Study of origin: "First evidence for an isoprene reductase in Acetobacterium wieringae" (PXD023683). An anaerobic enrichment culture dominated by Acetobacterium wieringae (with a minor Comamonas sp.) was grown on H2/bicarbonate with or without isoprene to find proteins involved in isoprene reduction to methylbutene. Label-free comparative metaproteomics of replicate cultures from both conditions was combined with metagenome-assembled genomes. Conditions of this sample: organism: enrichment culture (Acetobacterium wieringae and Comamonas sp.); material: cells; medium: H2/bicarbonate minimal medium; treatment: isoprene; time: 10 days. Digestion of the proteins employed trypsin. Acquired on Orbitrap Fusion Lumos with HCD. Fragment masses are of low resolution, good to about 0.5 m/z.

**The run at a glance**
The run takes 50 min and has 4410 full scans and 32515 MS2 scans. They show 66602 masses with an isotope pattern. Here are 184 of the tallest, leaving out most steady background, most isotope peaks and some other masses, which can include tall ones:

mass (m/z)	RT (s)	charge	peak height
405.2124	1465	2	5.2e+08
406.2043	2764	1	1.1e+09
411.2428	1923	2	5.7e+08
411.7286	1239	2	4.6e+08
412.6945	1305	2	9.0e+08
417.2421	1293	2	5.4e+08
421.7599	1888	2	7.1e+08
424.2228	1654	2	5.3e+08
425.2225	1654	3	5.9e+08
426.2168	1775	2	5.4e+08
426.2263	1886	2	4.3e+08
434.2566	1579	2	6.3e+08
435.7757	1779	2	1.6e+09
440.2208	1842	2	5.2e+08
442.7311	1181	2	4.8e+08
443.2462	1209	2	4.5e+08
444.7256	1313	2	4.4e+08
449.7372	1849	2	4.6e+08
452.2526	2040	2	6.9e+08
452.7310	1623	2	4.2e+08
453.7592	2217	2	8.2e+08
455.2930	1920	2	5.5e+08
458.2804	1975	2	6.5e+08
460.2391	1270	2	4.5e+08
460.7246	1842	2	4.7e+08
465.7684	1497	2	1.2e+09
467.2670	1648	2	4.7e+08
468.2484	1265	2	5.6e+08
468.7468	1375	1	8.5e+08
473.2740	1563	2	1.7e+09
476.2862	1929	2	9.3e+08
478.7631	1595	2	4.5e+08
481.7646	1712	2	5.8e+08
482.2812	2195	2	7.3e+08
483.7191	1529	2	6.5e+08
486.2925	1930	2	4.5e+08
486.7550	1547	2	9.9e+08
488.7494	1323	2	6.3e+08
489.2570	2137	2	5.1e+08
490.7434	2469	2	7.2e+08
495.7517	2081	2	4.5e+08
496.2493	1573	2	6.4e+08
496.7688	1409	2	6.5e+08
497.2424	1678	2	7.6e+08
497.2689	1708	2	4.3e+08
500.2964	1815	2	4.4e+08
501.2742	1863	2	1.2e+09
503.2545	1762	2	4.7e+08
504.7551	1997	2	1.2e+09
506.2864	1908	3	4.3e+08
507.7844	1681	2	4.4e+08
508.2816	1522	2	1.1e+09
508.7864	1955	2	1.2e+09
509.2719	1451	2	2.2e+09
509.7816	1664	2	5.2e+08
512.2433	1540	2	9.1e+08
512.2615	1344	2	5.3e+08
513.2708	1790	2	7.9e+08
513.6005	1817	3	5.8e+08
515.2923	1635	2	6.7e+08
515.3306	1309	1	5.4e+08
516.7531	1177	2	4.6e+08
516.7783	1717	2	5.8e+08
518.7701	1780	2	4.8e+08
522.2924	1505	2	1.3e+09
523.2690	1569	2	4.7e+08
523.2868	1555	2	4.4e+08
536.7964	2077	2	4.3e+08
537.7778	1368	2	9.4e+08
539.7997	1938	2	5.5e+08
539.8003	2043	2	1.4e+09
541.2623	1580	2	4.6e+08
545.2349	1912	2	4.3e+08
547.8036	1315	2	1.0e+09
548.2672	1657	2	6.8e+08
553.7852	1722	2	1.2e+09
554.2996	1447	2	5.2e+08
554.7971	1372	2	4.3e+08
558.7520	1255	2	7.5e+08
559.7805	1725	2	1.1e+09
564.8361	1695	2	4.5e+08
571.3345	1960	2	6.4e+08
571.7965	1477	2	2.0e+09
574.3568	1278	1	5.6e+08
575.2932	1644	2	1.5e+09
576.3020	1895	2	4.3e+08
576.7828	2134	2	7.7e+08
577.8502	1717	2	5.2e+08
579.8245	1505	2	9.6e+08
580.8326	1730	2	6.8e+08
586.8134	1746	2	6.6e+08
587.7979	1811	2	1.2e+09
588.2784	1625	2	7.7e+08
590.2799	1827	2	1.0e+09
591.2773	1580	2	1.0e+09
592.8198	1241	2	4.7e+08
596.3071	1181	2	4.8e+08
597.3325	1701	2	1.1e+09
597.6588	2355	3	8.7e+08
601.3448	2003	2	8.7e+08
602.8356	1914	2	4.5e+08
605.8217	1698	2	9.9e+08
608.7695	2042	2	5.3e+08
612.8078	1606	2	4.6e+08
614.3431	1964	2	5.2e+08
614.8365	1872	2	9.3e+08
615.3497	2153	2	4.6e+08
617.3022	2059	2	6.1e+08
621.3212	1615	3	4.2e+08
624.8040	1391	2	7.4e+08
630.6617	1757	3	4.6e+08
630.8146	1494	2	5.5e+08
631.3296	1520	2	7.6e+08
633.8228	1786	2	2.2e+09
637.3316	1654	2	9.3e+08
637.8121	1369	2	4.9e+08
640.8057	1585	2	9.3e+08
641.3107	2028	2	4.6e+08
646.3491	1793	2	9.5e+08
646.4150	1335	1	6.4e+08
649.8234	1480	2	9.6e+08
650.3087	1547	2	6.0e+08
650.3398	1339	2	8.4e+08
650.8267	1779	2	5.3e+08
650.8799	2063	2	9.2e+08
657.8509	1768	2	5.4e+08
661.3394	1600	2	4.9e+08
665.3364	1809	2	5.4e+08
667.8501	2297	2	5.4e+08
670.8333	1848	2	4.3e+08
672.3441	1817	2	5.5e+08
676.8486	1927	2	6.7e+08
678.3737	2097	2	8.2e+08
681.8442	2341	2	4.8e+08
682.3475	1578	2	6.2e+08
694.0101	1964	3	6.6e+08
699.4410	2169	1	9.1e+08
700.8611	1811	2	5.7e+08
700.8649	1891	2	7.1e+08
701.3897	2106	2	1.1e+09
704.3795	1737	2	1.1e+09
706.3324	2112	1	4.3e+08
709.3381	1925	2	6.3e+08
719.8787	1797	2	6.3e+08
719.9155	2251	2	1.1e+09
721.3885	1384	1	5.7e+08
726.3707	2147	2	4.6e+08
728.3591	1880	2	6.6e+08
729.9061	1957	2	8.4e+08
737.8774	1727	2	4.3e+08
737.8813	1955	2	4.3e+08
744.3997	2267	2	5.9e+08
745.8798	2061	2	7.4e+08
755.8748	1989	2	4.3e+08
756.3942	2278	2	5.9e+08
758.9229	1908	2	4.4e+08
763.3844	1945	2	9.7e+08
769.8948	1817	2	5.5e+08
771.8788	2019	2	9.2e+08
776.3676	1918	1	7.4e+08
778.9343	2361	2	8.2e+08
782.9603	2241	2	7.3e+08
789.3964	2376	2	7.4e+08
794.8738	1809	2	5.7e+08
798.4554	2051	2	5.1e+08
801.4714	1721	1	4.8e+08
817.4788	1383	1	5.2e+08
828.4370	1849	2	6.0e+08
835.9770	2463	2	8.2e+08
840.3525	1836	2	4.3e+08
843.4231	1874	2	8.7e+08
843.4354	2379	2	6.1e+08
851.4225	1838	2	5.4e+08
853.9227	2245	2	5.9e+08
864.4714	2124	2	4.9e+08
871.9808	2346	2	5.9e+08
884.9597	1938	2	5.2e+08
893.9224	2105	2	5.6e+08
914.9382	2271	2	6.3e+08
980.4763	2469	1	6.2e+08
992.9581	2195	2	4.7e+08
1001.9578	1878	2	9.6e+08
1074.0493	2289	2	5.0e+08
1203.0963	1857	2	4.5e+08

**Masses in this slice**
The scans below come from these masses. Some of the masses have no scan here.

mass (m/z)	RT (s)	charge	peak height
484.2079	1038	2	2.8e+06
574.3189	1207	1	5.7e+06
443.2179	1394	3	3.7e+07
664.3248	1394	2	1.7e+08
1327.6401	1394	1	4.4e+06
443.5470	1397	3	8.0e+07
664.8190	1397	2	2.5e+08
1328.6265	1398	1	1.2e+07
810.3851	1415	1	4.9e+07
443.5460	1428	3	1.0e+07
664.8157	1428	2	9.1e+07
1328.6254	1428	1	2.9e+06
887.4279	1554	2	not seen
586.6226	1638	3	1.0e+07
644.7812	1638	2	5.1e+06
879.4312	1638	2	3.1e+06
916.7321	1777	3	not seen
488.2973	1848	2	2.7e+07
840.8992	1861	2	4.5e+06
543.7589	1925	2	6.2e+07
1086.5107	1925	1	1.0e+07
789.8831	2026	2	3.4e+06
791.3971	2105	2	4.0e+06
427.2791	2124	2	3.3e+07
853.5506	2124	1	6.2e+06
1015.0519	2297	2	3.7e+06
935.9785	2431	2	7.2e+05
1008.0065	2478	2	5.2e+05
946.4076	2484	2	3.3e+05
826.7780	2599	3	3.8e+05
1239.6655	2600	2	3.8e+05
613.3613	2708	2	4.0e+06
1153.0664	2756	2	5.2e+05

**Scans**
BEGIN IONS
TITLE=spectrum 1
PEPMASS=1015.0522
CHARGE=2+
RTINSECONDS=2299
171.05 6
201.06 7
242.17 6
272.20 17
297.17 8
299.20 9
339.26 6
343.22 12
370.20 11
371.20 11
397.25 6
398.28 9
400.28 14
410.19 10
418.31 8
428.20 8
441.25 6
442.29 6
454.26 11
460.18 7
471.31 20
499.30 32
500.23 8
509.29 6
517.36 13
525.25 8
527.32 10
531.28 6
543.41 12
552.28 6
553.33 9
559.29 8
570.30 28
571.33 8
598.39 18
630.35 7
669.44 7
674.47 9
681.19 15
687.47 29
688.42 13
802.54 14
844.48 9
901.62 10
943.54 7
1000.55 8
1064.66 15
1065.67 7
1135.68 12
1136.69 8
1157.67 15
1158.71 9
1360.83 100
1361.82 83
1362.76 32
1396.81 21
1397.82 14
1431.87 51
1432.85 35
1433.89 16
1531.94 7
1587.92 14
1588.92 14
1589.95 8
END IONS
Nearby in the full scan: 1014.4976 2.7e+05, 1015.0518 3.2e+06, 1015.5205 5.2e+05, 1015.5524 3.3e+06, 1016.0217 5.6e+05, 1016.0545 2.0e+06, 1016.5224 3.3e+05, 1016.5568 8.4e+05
Matched peaks: 418.31 = y4 | 517.36 = y5 | 630.35 = y6 | 687.47 = y7 | 802.54 = y8 | 901.62 = y9 | 1064.66 = y10 | 1135.68 = y11 | 1360.83 = y13 | 681.19 = y13++ | 1431.87 = y14 | 1587.92 = y16 | 171.05 = b2 | 242.17 = b3 | 371.20 = b4 | 442.29 = b5 | 499.30 = b6 | 598.39 = b7 | 299.20 = y3-H2O | 400.28 = y4-H2O | 343.22 = a4 | 471.31 = a6 | 570.30 = a7 | 500.23 = b6 iso1 | 688.42 = y7 iso1 | 1065.67 = y10 iso1 | 1136.69 = y11 iso1 | 1361.82 = y13 iso1 | 1432.85 = y14 iso1 | 1588.92 = y16 iso1
Sequence: VAAEAGVAPQAYVDGIVTGIK
Assignment confidence: very high

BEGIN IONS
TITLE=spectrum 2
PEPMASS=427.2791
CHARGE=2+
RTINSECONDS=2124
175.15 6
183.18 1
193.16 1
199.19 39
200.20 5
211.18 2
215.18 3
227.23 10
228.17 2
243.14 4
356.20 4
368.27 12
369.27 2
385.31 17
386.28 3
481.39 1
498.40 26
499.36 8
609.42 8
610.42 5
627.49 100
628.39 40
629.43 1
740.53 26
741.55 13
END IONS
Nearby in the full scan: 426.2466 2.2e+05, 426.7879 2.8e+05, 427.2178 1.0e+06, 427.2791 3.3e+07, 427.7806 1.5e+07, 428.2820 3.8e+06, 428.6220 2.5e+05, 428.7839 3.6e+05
Matched peaks: 175.15 = y1 | 385.31 = y3 | 498.40 = y4 | 627.49 = y5 | 740.53 = y6 | 227.23 = b2 | 356.20 = b3 | 368.27 = y3-NH3 | 481.39 = y4-NH3 | 609.42 = y5-H2O | 199.19 = a2 | 369.27 = y3-NH3 iso1 | 386.28 = y3 iso1 | 499.36 = y4 iso1 | 628.39 = y5 iso1 | 741.55 = y6 iso1
Sequence: IIELPIR
Assignment confidence: very high

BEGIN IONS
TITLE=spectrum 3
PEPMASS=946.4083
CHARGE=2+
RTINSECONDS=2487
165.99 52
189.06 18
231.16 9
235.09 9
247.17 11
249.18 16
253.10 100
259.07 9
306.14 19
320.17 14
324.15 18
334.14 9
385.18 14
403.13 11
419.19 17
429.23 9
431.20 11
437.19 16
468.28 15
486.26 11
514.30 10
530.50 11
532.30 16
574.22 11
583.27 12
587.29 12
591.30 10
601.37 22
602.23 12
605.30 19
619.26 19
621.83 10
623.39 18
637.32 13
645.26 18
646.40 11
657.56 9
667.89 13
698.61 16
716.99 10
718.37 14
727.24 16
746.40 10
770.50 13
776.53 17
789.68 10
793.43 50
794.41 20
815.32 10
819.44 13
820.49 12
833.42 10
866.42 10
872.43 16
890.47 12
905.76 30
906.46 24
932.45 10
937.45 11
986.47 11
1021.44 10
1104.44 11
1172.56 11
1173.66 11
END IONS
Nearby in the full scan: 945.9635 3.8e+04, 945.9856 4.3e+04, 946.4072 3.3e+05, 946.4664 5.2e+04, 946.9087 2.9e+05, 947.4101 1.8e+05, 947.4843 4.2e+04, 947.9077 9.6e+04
Matched peaks: 165.99 = y1 | 253.10 = y2 | 324.15 = y3 | 437.19 = y4 | 623.39 = y6 | 334.14 = b3 | 637.32 = b6 | 833.42 = b8 | 890.47 = b9 | 1021.44 = b10 | 235.09 = y2-H2O | 419.19 = y4-H2O | 605.30 = y6-H2O | 259.07 = b2-H2O | 431.20 = b4-H2O | 532.30 = b5-H2O | 619.26 = b6-H2O | 815.32 = b8-H2O | 872.43 = b9-H2O | 1104.44 = b11-H2O | 249.18 = a2 | 306.14 = a3 or y3-H2O | 937.45 = p-H2O++
Sequence: EFGDTSPVGMTFGELASM[Oxidation]
Assignment confidence: very high

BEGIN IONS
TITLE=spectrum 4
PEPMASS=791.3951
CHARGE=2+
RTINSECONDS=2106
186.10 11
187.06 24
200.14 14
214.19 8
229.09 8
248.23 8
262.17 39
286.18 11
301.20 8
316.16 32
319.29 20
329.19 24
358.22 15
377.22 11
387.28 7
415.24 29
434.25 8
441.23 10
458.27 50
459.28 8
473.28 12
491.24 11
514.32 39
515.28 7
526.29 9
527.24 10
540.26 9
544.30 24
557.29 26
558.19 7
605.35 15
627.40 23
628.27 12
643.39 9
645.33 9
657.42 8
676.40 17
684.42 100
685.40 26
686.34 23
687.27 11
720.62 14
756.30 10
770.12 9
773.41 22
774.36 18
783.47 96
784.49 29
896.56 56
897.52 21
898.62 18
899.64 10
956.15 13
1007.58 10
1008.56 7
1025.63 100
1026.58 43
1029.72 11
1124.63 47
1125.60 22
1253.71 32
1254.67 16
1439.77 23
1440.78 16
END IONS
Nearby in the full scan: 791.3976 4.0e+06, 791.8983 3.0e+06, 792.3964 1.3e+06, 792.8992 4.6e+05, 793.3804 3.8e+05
Matched peaks: 262.17 = y2 | 377.22 = y3 | 514.32 = y4 | 627.40 = y5 | 684.42 = y6 | 783.47 = y7 | 896.56 = y8 | 1025.63 = y9 | 1124.63 = y10 | 1253.71 = y11 | 1439.77 = y13 | 720.62 = y13++ | 200.14 = b2 | 329.19 = b3 | 458.27 = b4 | 557.29 = b5 | 686.34 = b6 | 1007.58 = y9-H2O | 441.23 = b4-NH3 | 540.26 = b5-NH3 | 301.20 = a3 | 459.28 = b4 iso1 | 515.28 = y4 iso1 | 558.19 = b5 iso1 | 628.27 = y5 iso1 | 685.40 = y6 iso1 | 687.27 = b6 iso1 | 784.49 = y7 iso1 | 897.52 = y8 iso1 | 1026.58 = y9 iso1 | 1125.60 = y10 iso1 | 1254.67 = y11 iso1 | 1440.78 = y13 iso1
Sequence: [Carbamyl]-VGEEVEIVGIHDSR
Assignment confidence: high

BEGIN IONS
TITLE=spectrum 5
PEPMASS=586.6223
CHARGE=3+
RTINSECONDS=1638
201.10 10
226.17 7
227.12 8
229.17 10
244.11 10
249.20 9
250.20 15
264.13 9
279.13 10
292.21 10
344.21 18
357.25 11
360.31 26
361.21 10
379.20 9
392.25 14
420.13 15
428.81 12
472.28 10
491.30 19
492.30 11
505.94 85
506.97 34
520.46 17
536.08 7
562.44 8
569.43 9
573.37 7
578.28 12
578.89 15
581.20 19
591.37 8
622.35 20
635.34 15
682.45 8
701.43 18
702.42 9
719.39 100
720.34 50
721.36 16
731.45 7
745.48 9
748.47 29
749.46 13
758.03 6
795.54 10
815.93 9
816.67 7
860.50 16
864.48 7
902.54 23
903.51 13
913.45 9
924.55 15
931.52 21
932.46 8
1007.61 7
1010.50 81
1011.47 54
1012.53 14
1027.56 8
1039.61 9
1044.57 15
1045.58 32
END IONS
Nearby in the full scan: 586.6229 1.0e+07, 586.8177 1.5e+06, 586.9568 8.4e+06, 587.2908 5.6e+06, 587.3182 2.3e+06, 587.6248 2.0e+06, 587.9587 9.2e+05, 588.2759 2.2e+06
Matched peaks: 491.30 = y5 | 622.35 = y6 | 719.39 = y7 | 360.31 = y7++ | 428.81 = y8++ | 913.45 = y9 | 1010.50 = y10 | 505.94 = y10++ | 562.44 = y11++ | 758.03 = y14++ | 244.11 = b2 | 357.25 = b3 | 472.28 = b4 | 635.34 = b5 | 748.47 = b6 | 902.54 = b8 | 1039.61 = b9 | 520.46 = b9++ | 226.17 = b2-H2O | 227.12 = b2-NH3 | 731.45 = b6-NH3 | 701.43 = y13++ or y7-H2O | 720.34 = y7 iso1 | 749.46 = b6 iso1 | 903.51 = b8 iso1 | 1011.47 = y10 iso1
Sequence: KDIDYIPGHPMAGSEK
Assignment confidence: very high

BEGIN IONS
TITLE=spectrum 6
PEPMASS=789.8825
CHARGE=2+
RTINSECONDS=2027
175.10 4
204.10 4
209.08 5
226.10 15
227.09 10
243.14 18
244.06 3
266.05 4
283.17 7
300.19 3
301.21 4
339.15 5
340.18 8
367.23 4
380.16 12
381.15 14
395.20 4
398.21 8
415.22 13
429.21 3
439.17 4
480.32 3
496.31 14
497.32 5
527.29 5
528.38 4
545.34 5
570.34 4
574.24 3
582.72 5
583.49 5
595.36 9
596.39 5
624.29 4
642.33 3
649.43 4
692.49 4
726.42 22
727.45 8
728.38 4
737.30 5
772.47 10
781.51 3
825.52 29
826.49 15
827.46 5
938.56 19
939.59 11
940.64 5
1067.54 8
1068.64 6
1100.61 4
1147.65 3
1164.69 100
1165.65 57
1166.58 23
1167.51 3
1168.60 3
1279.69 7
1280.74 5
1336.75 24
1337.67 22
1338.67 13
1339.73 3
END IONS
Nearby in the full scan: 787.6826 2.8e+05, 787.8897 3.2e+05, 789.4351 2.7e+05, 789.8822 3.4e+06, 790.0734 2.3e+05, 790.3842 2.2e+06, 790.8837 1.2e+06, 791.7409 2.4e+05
Matched peaks: 175.10 = y1 | 395.20 = y3 | 496.31 = y4 | 595.36 = y5 | 726.42 = y6 | 825.52 = y7 | 938.56 = y8 | 1067.54 = y9 | 1164.69 = y10 | 1279.69 = y11 | 1336.75 = y12 | 243.14 = b2 | 300.19 = b3 | 415.22 = b4 | 1147.65 = y10-NH3 | 226.10 = b2-NH3 | 283.17 = b3-NH3 | 398.21 = b4-NH3 | 624.29 = b6-NH3 | 737.30 = b7-NH3 | 497.32 = y4 iso1 | 596.39 = y5 iso1 | 727.45 = y6 iso1 | 826.49 = y7 iso1 | 939.59 = y8 iso1 | 1068.64 = y9 iso1 | 1165.65 = y10 iso1 | 1280.74 = y11 iso1 | 1337.67 = y12 iso1
Sequence: NQGDPEIVMVTYGR
Assignment confidence: very high

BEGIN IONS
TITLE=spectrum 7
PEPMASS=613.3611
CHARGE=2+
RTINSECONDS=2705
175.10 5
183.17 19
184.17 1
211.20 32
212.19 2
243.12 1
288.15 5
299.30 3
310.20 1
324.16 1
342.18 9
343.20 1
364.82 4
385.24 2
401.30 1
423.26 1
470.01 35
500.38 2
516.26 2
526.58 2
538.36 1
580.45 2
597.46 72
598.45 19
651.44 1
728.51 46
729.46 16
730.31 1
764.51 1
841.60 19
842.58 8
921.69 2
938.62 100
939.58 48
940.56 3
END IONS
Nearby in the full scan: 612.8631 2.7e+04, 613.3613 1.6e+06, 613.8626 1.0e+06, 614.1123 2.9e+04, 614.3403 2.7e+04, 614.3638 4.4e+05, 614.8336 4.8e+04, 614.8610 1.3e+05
Matched peaks: 401.30 = y3 | 500.38 = y4 | 597.46 = y5 | 299.30 = y5++ | 728.51 = y6 | 364.82 = y6++ | 841.60 = y7 | 938.62 = y8 | 470.01 = y8++ | 385.24 = b4 | 580.45 = y5-NH3 | 598.45 = y5 iso1 | 729.46 = y6 iso1 | 842.58 = y7 iso1 | 939.58 = y8 iso1
Sequence: CAIPLMPVIIR
Assignment confidence: very high

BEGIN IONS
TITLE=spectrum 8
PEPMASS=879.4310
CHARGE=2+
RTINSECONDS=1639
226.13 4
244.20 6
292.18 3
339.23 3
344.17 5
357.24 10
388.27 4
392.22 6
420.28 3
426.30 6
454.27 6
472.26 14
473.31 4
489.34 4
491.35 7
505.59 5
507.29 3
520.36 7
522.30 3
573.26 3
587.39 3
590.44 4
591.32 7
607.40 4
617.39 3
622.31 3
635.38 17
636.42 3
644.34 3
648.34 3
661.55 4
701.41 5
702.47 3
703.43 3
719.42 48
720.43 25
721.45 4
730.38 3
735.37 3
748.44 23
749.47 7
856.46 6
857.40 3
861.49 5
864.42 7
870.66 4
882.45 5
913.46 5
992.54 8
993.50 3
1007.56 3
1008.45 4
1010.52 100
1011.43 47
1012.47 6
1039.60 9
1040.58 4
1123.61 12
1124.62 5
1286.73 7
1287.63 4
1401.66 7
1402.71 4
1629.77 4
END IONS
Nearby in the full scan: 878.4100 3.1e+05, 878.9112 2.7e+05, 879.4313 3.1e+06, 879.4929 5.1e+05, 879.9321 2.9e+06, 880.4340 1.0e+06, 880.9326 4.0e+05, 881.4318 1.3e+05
The same neutral mass as scan 5, at another charge and at about the same time. Recurring here: scan 5's b5, b6, b9, y5, y6, y7, y9 and y10.
Matched peaks: 420.28 = y4 | 491.35 = y5 | 622.31 = y6 | 719.42 = y7 | 856.46 = y8 | 913.46 = y9 | 1010.52 = y10 | 1123.61 = y11 | 1286.73 = y12 | 1401.66 = y13 | 1629.77 = y15 | 244.20 = b2 | 357.24 = b3 | 472.26 = b4 | 635.38 = b5 | 748.44 = b6 | 1039.60 = b9 | 992.54 = y10-H2O | 226.13 = b2-H2O | 339.23 = b3-H2O | 454.27 = b4-H2O | 617.39 = b5-H2O | 730.38 = b6-H2O | 607.40 = a5 | 870.66 = p-H2O++ | 636.42 = b5 iso1 | 749.47 = b6 iso1 | 857.40 = y8 iso1 | 1011.43 = y10 iso1 | 1040.58 = b9 iso1 | 1124.62 = y11 iso1 | 1287.63 = y12 iso1 | 1402.71 = y13 iso1
Sequence: KDIDYIPGHPMAGSEK
Assignment confidence: very high

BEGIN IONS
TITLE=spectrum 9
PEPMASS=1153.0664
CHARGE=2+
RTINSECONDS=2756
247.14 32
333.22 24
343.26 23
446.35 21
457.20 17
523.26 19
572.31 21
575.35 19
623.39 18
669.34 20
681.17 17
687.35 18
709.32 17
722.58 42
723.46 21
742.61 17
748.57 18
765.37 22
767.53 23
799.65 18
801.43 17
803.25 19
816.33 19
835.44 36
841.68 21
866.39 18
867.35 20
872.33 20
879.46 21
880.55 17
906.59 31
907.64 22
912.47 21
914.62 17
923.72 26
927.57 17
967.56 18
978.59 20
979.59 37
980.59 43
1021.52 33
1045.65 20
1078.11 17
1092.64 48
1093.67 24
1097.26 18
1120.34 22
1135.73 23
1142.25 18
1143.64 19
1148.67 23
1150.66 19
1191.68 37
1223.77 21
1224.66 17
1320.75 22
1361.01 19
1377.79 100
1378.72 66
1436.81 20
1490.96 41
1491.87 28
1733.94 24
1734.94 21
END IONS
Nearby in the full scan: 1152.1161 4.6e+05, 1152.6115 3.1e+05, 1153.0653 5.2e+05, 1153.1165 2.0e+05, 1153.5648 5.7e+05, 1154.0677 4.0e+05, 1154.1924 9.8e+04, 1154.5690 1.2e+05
Matched peaks: 333.22 = y3 | 446.35 = y4 | 575.35 = y5 | 722.58 = y6 | 835.44 = y7 | 906.59 = y8 | 1021.52 = y9 | 1092.64 = y10 | 1191.68 = y11 | 1320.75 = y12 | 1377.79 = y13 | 1490.96 = y14 | 1733.94 = y16 | 343.26 = b3 | 572.31 = b5 | 687.35 = b6 | 669.34 = b6-H2O | 967.56 = b9-H2O | 723.46 = y6 iso1 | 907.64 = y8 iso1 | 1093.67 = y10 iso1 | 1378.72 = y13 iso1 | 1491.87 = y14 iso1 | 1734.94 = y16 iso1
Sequence: VENTQDQLGEVADALFEIADK
Assignment confidence: very high

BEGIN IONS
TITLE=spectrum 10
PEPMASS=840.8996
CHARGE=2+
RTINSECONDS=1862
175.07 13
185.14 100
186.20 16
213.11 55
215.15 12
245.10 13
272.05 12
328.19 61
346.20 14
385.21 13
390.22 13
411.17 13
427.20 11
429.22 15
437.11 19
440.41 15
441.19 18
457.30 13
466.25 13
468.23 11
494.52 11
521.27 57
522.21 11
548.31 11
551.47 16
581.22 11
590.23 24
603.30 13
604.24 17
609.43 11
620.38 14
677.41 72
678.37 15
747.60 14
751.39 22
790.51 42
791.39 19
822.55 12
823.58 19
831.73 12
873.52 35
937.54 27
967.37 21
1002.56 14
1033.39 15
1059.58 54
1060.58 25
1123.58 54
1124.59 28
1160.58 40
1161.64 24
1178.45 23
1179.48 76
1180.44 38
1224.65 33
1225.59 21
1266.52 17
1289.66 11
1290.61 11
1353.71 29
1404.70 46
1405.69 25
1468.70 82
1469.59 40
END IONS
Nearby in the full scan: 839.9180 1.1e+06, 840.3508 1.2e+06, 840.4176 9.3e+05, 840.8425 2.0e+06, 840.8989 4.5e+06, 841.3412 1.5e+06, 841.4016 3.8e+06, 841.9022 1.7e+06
Matched peaks: 175.07 = y1 | 390.22 = y3 | 521.27 = y4 | 620.38 = y5 | 677.41 = y6 | 790.51 = y7 | 937.54 = y8 | 1123.58 = y10 | 1224.65 = y11 | 1353.71 = y12 | 1468.70 = y13 | 213.11 = b2 | 328.19 = b3 | 457.30 = b4 | 1160.58 = b11 | 1405.69 = b13 | 603.30 = y5-NH3 | 185.14 = a2 | 429.22 = a4 | 522.21 = y4 iso1 | 678.37 = y6 iso1 | 791.39 = y7 iso1 | 1124.59 = y10 iso1 | 1161.64 = b11 iso1 | 1225.59 = y11 iso1 | 1469.59 = y13 iso1
Sequence: VIDETGEM[Oxidation]LGVMNTR
Assignment confidence: very high

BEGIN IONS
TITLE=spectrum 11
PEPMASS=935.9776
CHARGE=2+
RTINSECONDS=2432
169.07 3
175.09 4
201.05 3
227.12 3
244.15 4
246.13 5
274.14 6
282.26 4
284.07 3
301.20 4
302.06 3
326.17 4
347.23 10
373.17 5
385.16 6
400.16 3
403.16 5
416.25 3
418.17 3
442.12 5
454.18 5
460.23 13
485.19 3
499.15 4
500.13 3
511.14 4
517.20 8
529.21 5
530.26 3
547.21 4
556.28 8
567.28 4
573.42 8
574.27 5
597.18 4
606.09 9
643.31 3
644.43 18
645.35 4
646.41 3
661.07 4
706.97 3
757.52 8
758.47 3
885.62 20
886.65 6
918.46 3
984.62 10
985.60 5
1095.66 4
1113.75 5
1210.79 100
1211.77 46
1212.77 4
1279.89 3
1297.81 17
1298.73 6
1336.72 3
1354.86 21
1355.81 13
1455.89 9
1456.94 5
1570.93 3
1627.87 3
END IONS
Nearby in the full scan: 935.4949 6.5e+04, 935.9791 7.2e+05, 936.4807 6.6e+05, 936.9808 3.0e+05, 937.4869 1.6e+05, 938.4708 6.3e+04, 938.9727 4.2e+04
Matched peaks: 175.09 = y1 | 246.13 = y2 | 347.23 = y3 | 460.23 = y4 | 573.42 = y5 | 644.43 = y6 | 757.52 = y7 | 885.62 = y8 | 984.62 = y9 | 1113.75 = y10 | 1210.79 = y11 | 606.09 = y11++ | 1297.81 = y12 | 1354.86 = y13 | 1455.89 = y14 | 1570.93 = y15 | 1627.87 = y16 | 244.15 = b2 | 301.20 = b3 | 416.25 = b4 | 517.20 = b5 | 574.27 = b6 | 1095.66 = y10-H2O | 1279.89 = y12-H2O | 1336.72 = y13-H2O | 227.12 = b2-NH3 | 499.15 = b5-H2O | 556.28 = b6-H2O | 643.31 = b7-H2O | 645.35 = y6 iso1 | 886.65 = y8 iso1 | 985.60 = y9 iso1 | 1211.77 = y11 iso1 | 1355.81 = y13 iso1 | 1456.94 = y14 iso1
Sequence: [Carbamyl]-AEGDTGSPEVQIALLTAR
Assignment confidence: moderate

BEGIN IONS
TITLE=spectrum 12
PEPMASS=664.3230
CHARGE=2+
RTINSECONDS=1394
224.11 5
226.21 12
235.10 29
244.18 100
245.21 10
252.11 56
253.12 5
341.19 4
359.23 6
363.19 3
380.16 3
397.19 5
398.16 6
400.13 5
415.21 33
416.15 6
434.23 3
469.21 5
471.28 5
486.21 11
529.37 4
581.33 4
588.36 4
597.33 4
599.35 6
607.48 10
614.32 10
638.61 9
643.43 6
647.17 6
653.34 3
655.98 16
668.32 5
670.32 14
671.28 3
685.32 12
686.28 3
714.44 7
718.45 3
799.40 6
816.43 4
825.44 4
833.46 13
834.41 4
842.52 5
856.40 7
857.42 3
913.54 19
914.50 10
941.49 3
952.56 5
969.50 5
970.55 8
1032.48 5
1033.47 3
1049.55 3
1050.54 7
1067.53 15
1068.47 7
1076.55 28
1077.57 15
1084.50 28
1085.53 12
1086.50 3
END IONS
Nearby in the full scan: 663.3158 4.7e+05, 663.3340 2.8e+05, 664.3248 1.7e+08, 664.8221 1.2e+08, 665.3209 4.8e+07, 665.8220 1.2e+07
Matched peaks: 244.18 = y2 | 359.23 = y3 | 529.37 = y5 | 643.43 = y6 | 714.44 = y7 | 842.52 = y8 | 913.54 = y9 | 1076.55 = y10 | 607.48 = y11++ | 252.11 = b2 | 415.21 = b3 | 486.21 = b4 | 614.32 = b5 | 685.32 = b6 | 799.40 = b7 | 856.40 = b8 | 969.50 = b9 | 1084.50 = b10 | 226.21 = y2-H2O | 341.19 = y3-H2O | 825.44 = y8-NH3 | 235.10 = b2-NH3 | 397.19 = b3-H2O | 398.16 = b3-NH3 | 469.21 = b4-NH3 | 597.33 = b5-NH3 | 668.32 = b6-NH3 | 1067.53 = b10-NH3 | 224.11 = a2 | 941.49 = a9 | 416.15 = b3 iso1 | 686.28 = b6 iso1 | 857.42 = b8 iso1 | 914.50 = y9 iso1 | 1068.47 = b10-NH3 iso1 | 1077.57 = y10 iso1 | 1085.53 = b10 iso1
Sequence: NHYAQANGIDPK
Assignment confidence: very high

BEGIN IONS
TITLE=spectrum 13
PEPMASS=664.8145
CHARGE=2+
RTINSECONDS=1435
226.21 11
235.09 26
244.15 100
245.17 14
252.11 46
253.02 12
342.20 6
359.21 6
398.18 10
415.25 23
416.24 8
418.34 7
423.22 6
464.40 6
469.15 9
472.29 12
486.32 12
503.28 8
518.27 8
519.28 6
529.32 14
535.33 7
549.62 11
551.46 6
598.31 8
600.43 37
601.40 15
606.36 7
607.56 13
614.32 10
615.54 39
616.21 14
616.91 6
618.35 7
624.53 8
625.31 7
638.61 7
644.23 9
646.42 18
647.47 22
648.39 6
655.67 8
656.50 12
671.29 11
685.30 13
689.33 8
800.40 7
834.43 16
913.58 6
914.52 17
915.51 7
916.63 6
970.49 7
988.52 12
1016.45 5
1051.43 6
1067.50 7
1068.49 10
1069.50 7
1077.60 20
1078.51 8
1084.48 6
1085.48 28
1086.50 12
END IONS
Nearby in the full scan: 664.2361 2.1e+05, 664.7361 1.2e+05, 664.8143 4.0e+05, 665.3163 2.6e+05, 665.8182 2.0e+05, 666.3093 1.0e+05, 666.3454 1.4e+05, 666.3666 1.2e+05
Relative to scan 12, the neutral mass is about 0.98 Da heavier. The peaks in common include scan 12's b2, b3, b4, b5, b6, y2, y3 and y5.
Matched peaks: 244.15 = y2 | 359.21 = y3 | 472.29 = y4 | 529.32 = y5 | 644.23 = y6 | 914.52 = y9 | 1077.60 = y10 | 252.11 = b2 | 415.25 = b3 | 486.32 = b4 | 614.32 = b5 | 685.30 = b6 | 800.40 = b7 | 970.49 = b9 | 1085.48 = b10 | 226.21 = y2-H2O | 342.20 = y3-NH3 | 235.09 = b2-NH3 | 398.18 = b3-NH3 | 469.15 = b4-NH3 | 1067.50 = b10-H2O | 1068.49 = b10-NH3 | 655.67 = p-H2O++ | 416.24 = b3 iso1 | 915.51 = y9 iso1 | 1069.50 = b10-NH3 iso1 | 1078.51 = y10 iso1 | 1086.50 = b10 iso1
Sequence: NHYAQAN[Deamidated]GIDPK
Assignment confidence: very high

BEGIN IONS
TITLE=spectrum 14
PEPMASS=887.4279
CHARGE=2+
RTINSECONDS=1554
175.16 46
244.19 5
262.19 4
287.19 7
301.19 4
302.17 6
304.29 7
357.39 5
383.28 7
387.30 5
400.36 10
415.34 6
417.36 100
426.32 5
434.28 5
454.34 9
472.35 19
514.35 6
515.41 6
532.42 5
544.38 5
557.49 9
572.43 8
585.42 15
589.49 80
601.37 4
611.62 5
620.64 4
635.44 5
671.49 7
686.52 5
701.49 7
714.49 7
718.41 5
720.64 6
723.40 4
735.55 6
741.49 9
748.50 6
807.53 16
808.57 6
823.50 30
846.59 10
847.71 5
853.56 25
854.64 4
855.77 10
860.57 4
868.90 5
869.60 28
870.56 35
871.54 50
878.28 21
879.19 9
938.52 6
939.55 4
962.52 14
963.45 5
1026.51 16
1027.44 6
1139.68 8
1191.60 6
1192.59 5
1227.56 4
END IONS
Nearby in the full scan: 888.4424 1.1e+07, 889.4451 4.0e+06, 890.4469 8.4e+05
Compared with scan 8, the neutral mass is about 15.99 Da heavier. The peaks in common include scan 8's b2, b3, b4, b5 and b6. Moved by the same mass: that scan's y7 to 735.55, y10 to 1026.51, y11 to 1139.68.
Matched peaks: 735.55 = y7 | 1026.51 = y10 | 1139.68 = y11 | 823.50 = y15++ | 244.19 = b2 | 357.39 = b3 | 472.35 = b4 | 635.44 = b5 | 748.50 = b6 | 718.41 = y7-NH3 | 454.34 = b4-H2O | 878.28 = p-H2O++ | 1027.44 = y10 iso1
Sequence: KDIDYIPGHPM[Oxidation]AGSEK
Assignment confidence: high

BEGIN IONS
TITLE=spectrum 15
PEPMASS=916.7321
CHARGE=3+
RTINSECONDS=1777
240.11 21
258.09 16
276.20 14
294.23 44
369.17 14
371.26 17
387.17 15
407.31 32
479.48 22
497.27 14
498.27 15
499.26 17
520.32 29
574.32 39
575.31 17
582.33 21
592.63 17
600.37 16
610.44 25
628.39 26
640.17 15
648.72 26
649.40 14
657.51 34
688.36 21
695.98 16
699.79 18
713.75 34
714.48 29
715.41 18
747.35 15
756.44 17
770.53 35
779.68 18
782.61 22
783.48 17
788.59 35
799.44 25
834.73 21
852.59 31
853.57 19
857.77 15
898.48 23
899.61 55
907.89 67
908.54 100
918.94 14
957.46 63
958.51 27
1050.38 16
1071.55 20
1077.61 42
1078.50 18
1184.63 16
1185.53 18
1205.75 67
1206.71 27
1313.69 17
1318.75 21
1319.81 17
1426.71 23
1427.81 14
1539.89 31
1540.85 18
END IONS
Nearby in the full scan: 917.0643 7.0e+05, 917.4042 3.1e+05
Matched peaks: 574.32 = y5 | 688.36 = y6 | 957.46 = y9 | 479.48 = y9++ | 1071.55 = y10 | 1184.63 = y11 | 649.40 = y12++ | 770.53 = y14++ | 799.44 = y15++ | 907.89 = y17++ | 600.37 = b5 | 747.35 = b6 | 1050.38 = b9 | 898.48 = y17-H2O++ | 582.33 = b5-H2O | 575.31 = y5 iso1 | 958.51 = y9 iso1
Sequence: HNNFSM[Oxidation]STDTGENLLNPGDNPSENK
Assignment confidence: very high

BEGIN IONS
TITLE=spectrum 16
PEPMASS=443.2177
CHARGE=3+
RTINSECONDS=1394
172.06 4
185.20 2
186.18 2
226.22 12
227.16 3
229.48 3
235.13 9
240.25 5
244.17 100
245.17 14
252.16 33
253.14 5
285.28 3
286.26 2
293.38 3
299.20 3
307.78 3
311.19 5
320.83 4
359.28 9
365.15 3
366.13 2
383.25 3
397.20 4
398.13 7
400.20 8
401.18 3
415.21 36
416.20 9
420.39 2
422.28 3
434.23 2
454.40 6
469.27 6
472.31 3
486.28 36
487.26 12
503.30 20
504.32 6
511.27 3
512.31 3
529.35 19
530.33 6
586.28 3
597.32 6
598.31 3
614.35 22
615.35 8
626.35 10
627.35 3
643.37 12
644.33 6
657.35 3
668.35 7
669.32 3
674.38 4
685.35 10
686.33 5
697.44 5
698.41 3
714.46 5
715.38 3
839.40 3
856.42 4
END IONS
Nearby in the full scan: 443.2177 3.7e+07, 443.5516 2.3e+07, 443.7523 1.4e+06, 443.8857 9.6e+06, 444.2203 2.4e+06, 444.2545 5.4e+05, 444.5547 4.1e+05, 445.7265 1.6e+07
The same neutral mass as scan 12, at another charge and at about the same time. Recurring here: scan 12's b5, b6, b8, y2, y3, y5, y6 and y7.
Matched peaks: 244.17 = y2 | 359.28 = y3 | 472.31 = y4 | 529.35 = y5 | 643.37 = y6 | 714.46 = y7 | 252.16 = b2 | 415.21 = b3 | 486.28 = b4 | 614.35 = b5 | 685.35 = b6 | 400.20 = b7++ | 856.42 = b8 | 226.22 = y2-H2O | 626.35 = y6-NH3 | 235.13 = b2-NH3 | 397.20 = b3-H2O | 469.27 = b4-NH3 | 597.32 = b5-NH3 | 416.20 = b3 iso1 | 487.26 = b4 iso1 | 530.33 = y5 iso1 | 615.35 = b5 iso1 | 627.35 = y6-NH3 iso1 | 644.33 = y6 iso1 | 686.33 = b6 iso1 | 715.38 = y7 iso1
Sequence: NHYAQANGIDPK
Assignment confidence: very high

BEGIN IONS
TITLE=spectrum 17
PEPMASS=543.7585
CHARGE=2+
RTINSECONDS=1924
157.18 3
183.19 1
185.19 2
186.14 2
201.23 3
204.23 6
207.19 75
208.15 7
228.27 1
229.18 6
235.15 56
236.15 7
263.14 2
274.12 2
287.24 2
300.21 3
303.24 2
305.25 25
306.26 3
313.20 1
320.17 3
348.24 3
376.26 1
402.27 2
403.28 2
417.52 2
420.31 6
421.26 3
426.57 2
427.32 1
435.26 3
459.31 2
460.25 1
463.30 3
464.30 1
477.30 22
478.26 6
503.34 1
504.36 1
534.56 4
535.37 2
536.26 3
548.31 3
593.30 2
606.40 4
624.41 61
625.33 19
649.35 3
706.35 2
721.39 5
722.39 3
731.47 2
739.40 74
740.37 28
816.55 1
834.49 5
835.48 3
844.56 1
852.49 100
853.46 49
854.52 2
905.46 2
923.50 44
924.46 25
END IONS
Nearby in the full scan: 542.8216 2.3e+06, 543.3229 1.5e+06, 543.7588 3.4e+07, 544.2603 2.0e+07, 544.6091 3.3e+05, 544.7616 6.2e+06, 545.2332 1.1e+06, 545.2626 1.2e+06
Matched peaks: 204.23 = y2 | 305.25 = y3 | 420.31 = y4 | 477.30 = y5 | 624.41 = y6 | 739.40 = y7 | 852.49 = y8 | 923.50 = y9 | 235.15 = b2 | 348.24 = b3 | 463.30 = b4 | 606.40 = y6-H2O | 721.39 = y7-H2O | 834.49 = y8-H2O | 905.46 = y9-H2O | 649.35 = b6-H2O | 207.19 = a2 | 435.26 = a4 | 464.30 = b4 iso1 | 478.26 = y5 iso1 | 625.33 = y6 iso1 | 740.37 = y7 iso1 | 853.46 = y8 iso1 | 924.46 = y9 iso1
Sequence: YALDFGDTGK
Assignment confidence: very high

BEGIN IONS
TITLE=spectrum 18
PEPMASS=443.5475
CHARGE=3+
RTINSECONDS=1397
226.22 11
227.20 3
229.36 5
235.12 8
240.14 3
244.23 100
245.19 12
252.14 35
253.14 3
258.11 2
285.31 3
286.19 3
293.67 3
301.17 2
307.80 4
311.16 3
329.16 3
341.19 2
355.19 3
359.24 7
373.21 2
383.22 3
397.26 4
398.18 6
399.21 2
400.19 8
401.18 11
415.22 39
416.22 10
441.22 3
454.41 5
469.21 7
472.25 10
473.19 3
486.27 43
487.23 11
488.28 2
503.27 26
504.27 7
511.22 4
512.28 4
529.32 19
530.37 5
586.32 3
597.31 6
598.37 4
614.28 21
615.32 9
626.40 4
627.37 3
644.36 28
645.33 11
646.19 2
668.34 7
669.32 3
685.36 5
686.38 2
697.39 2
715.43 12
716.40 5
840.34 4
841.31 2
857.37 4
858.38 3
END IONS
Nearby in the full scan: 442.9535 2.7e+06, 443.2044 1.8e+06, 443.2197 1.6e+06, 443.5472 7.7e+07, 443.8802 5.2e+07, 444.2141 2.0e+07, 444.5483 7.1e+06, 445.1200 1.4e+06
The same neutral mass as scan 13, in a different charge state. The peaks in common include scan 13's b4, b5, b6, y2, y3, y4, y5 and y6.
Matched peaks: 244.23 = y2 | 359.24 = y3 | 472.25 = y4 | 529.32 = y5 | 644.36 = y6 | 715.43 = y7 | 252.14 = b2 | 415.22 = b3 | 486.27 = b4 | 614.28 = b5 | 685.36 = b6 | 857.37 = b8 | 226.22 = y2-H2O | 341.19 = y3-H2O | 512.28 = y5-NH3 | 235.12 = b2-NH3 | 398.18 = b3-NH3 | 469.21 = b4-NH3 | 597.31 = b5-NH3 | 399.21 = b3-NH3 iso1 | 416.22 = b3 iso1 | 473.19 = y4 iso1 | 487.23 = b4 iso1 | 530.37 = y5 iso1 | 615.32 = b5 iso1 | 645.33 = y6 iso1 | 686.38 = b6 iso1 | 716.40 = y7 iso1 | 858.38 = b8 iso1
Sequence: NHYAQAN[Deamidated]GIDPK
Assignment confidence: very high

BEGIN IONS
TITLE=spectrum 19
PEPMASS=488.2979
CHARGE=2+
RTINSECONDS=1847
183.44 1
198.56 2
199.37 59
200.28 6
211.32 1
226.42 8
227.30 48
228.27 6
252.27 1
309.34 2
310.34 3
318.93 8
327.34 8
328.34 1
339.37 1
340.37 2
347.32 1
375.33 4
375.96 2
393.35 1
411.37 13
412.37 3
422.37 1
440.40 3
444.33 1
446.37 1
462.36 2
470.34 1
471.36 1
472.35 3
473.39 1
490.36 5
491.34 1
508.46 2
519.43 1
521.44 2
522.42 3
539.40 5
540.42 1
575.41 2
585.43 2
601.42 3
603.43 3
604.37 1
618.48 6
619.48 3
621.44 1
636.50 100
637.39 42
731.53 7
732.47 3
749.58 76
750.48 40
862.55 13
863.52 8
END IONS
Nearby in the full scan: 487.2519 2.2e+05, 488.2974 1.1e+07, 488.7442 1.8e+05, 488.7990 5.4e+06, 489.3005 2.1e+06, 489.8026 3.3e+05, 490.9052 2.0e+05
Matched peaks: 310.34 = y2 | 411.37 = y3 | 539.40 = y4 | 636.50 = y5 | 318.93 = y5++ | 749.58 = y6 | 375.33 = y6++ | 862.55 = y7 | 227.30 = b2 | 340.37 = b3 | 522.42 = y4-NH3 | 618.48 = y5-H2O | 731.53 = y6-H2O | 199.37 = a2 | 412.37 = y3 iso1 | 540.42 = y4 iso1 | 637.39 = y5 iso1 | 750.48 = y6 iso1 | 863.52 = y7 iso1
Sequence: IIIPQTYK
Assignment confidence: high

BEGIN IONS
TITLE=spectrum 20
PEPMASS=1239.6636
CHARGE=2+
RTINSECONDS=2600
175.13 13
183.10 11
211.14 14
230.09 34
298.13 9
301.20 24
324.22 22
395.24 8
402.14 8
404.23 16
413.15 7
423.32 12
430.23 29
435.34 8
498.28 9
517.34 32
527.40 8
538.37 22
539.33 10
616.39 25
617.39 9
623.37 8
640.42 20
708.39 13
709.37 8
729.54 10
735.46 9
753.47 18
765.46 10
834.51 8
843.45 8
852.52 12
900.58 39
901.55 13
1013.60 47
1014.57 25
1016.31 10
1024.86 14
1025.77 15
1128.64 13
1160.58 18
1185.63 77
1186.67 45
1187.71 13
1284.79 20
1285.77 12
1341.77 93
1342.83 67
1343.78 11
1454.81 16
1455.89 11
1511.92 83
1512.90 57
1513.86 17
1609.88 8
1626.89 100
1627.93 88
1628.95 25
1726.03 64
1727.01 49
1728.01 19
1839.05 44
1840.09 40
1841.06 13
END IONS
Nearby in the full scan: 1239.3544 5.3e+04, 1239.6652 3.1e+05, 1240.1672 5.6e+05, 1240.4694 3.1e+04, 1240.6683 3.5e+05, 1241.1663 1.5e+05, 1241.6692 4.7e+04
Matched peaks: 175.13 = y1 | 404.23 = y3 | 517.34 = y4 | 616.39 = y5 | 729.54 = y6 | 843.45 = y7 | 900.58 = y8 | 1013.60 = y9 | 1128.64 = y10 | 1185.63 = y11 | 1284.79 = y12 | 1341.77 = y13 | 1454.81 = y14 | 1511.92 = y15 | 1626.89 = y16 | 1726.03 = y17 | 1839.05 = y18 | 230.09 = b2 | 301.20 = b3 | 430.23 = b4 | 527.40 = b5 | 640.42 = b6 | 753.47 = b7 | 852.52 = b8 | 1609.88 = y16-NH3 | 1016.31 = y20-H2O++ | 413.15 = b4-NH3 | 623.37 = b6-NH3 | 735.46 = b7-H2O | 834.51 = b8-H2O | 617.39 = y5 iso1 | 901.55 = y8 iso1 | 1014.57 = y9 iso1 | 1186.67 = y11 iso1 | 1285.77 = y12 iso1 | 1342.83 = y13 iso1 | 1455.89 = y14 iso1 | 1512.90 = y15 iso1 | 1627.93 = y16 iso1 | 1727.01 = y17 iso1 | 1840.09 = y18 iso1
Sequence: TQAEPILVDGLGVGDIGNIVLNDR
Assignment confidence: very high

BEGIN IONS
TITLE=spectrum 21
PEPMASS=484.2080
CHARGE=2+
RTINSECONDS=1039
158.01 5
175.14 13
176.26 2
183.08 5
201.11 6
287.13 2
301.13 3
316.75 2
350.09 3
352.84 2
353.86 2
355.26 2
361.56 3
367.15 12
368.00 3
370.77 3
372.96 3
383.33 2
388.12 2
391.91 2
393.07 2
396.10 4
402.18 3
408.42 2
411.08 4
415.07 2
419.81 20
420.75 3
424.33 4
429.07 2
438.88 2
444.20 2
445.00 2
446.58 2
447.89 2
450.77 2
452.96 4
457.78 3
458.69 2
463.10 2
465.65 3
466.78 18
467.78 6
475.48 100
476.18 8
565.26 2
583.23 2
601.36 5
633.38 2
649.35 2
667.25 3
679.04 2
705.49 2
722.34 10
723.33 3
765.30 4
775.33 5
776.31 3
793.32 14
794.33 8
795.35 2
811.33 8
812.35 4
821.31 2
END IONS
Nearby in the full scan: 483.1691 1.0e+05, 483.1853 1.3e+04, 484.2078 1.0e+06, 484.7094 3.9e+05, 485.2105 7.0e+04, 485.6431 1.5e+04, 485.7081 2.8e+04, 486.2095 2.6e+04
Matched peaks: nothing assigned
Sequence: unassigned

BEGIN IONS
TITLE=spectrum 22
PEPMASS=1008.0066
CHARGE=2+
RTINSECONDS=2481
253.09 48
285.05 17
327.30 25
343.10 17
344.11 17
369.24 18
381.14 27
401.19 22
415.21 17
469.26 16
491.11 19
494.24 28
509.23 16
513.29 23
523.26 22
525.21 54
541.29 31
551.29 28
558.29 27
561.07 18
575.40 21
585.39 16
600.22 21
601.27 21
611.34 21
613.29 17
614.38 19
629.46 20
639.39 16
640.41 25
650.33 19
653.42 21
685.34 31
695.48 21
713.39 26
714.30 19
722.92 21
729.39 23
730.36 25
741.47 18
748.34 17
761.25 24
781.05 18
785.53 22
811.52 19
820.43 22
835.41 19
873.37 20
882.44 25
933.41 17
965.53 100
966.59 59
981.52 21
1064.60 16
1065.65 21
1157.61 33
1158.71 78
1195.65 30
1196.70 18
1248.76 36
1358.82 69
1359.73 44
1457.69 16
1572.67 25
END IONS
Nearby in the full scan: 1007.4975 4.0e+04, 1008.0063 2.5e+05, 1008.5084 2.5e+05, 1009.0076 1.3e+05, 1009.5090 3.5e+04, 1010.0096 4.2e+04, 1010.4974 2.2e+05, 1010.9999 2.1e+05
Matched peaks: 253.09 = y2 | 381.14 = y4 | 494.24 = y5 | 551.29 = y6 | 650.33 = y7 | 965.53 = y10 | 1064.60 = y11 | 1195.65 = y12 | 1358.82 = y13 | 1457.69 = y14 | 729.39 = y14++ | 558.29 = b6 | 820.43 = b8 | 369.24 = b4-H2O | 541.29 = b6-NH3 | 639.39 = b7-H2O | 640.41 = b7-NH3 | 933.41 = b9-H2O | 966.59 = y10 iso1 | 1196.70 = y12 iso1 | 1359.73 = y13 iso1
Sequence: VADTNGVYMVPAFVGLGAPH
Assignment confidence: very high

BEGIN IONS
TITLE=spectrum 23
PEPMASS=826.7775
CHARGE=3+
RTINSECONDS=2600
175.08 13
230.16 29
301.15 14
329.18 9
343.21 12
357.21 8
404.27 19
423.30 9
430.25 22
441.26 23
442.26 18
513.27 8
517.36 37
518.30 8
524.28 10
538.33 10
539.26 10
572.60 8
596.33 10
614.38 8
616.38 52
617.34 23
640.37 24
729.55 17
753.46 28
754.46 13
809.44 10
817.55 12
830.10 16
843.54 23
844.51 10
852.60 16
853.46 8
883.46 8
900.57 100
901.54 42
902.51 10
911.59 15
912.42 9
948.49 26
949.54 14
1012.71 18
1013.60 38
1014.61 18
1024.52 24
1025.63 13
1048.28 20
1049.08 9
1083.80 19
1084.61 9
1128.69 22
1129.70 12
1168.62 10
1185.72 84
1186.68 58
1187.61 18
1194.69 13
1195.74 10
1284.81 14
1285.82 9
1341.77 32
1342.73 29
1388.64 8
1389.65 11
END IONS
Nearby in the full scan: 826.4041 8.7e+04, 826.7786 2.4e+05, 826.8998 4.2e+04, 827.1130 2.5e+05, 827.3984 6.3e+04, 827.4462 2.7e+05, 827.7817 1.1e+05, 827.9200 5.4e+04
The same neutral mass as scan 20, in a different charge state and at about the same time. Recurring here: scan 20's y6, y7, y8, y9, y10, y11, y12 and y13.
Matched peaks: 175.08 = y1 | 404.27 = y3 | 517.36 = y4 | 616.38 = y5 | 729.55 = y6 | 843.54 = y7 | 900.57 = y8 | 1013.60 = y9 | 1128.69 = y10 | 1185.72 = y11 | 1284.81 = y12 | 1341.77 = y13 | 230.16 = b2 | 301.15 = b3 | 430.25 = b4 | 640.37 = b6 | 753.46 = b7 | 852.60 = b8 | 1024.52 = b10 | 1194.69 = b12 | 1168.62 = y11-NH3 | 809.44 = b17-H2O++ | 518.30 = y4 iso1 | 617.34 = y5 iso1 | 754.46 = b7 iso1 | 844.51 = y7 iso1 | 853.46 = b8 iso1 | 901.54 = y8 iso1 | 1014.61 = y9 iso1 | 1025.63 = b10 iso1 | 1129.70 = y10 iso1 | 1186.68 = y11 iso1 | 1195.74 = b12 iso1 | 1285.82 = y12 iso1 | 1342.73 = y13 iso1
Sequence: TQAEPILVDGLGVGDIGNIVLNDR
Assignment confidence: very high

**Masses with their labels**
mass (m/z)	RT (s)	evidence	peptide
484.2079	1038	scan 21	unknown
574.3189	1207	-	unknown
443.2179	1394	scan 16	NHYAQANGIDPK
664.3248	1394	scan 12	NHYAQANGIDPK
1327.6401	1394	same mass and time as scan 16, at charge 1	NHYAQANGIDPK
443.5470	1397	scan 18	NHYAQAN[Deamidated]GIDPK
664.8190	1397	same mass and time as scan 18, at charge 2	NHYAQAN[Deamidated]GIDPK
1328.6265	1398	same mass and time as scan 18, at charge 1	NHYAQAN[Deamidated]GIDPK
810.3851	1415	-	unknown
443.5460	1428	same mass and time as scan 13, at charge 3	NHYAQAN[Deamidated]GIDPK
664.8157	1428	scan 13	NHYAQAN[Deamidated]GIDPK
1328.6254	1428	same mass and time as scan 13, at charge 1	NHYAQAN[Deamidated]GIDPK
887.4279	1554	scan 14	KDIDYIPGHPM[Oxidation]AGSEK
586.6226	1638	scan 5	KDIDYIPGHPMAGSEK
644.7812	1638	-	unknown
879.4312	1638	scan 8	KDIDYIPGHPMAGSEK
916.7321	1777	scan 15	HNNFSM[Oxidation]STDTGENLLNPGDNPSENK
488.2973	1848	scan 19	IIIPQTYK
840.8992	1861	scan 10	VIDETGEM[Oxidation]LGVMNTR
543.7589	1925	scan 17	YALDFGDTGK
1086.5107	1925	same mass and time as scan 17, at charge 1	YALDFGDTGK
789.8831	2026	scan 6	NQGDPEIVMVTYGR
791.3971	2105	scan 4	[Carbamyl]-VGEEVEIVGIHDSR
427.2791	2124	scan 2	IIELPIR
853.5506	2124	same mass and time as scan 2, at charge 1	IIELPIR
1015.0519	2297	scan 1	VAAEAGVAPQAYVDGIVTGIK
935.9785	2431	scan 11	[Carbamyl]-AEGDTGSPEVQIALLTAR (uncertain)
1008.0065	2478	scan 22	VADTNGVYMVPAFVGLGAPH
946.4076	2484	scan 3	EFGDTSPVGMTFGELASM[Oxidation]
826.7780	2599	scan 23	TQAEPILVDGLGVGDIGNIVLNDR
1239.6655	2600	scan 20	TQAEPILVDGLGVGDIGNIVLNDR
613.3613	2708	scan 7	CAIPLMPVIIR
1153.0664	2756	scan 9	VENTQDQLGEVADALFEIADK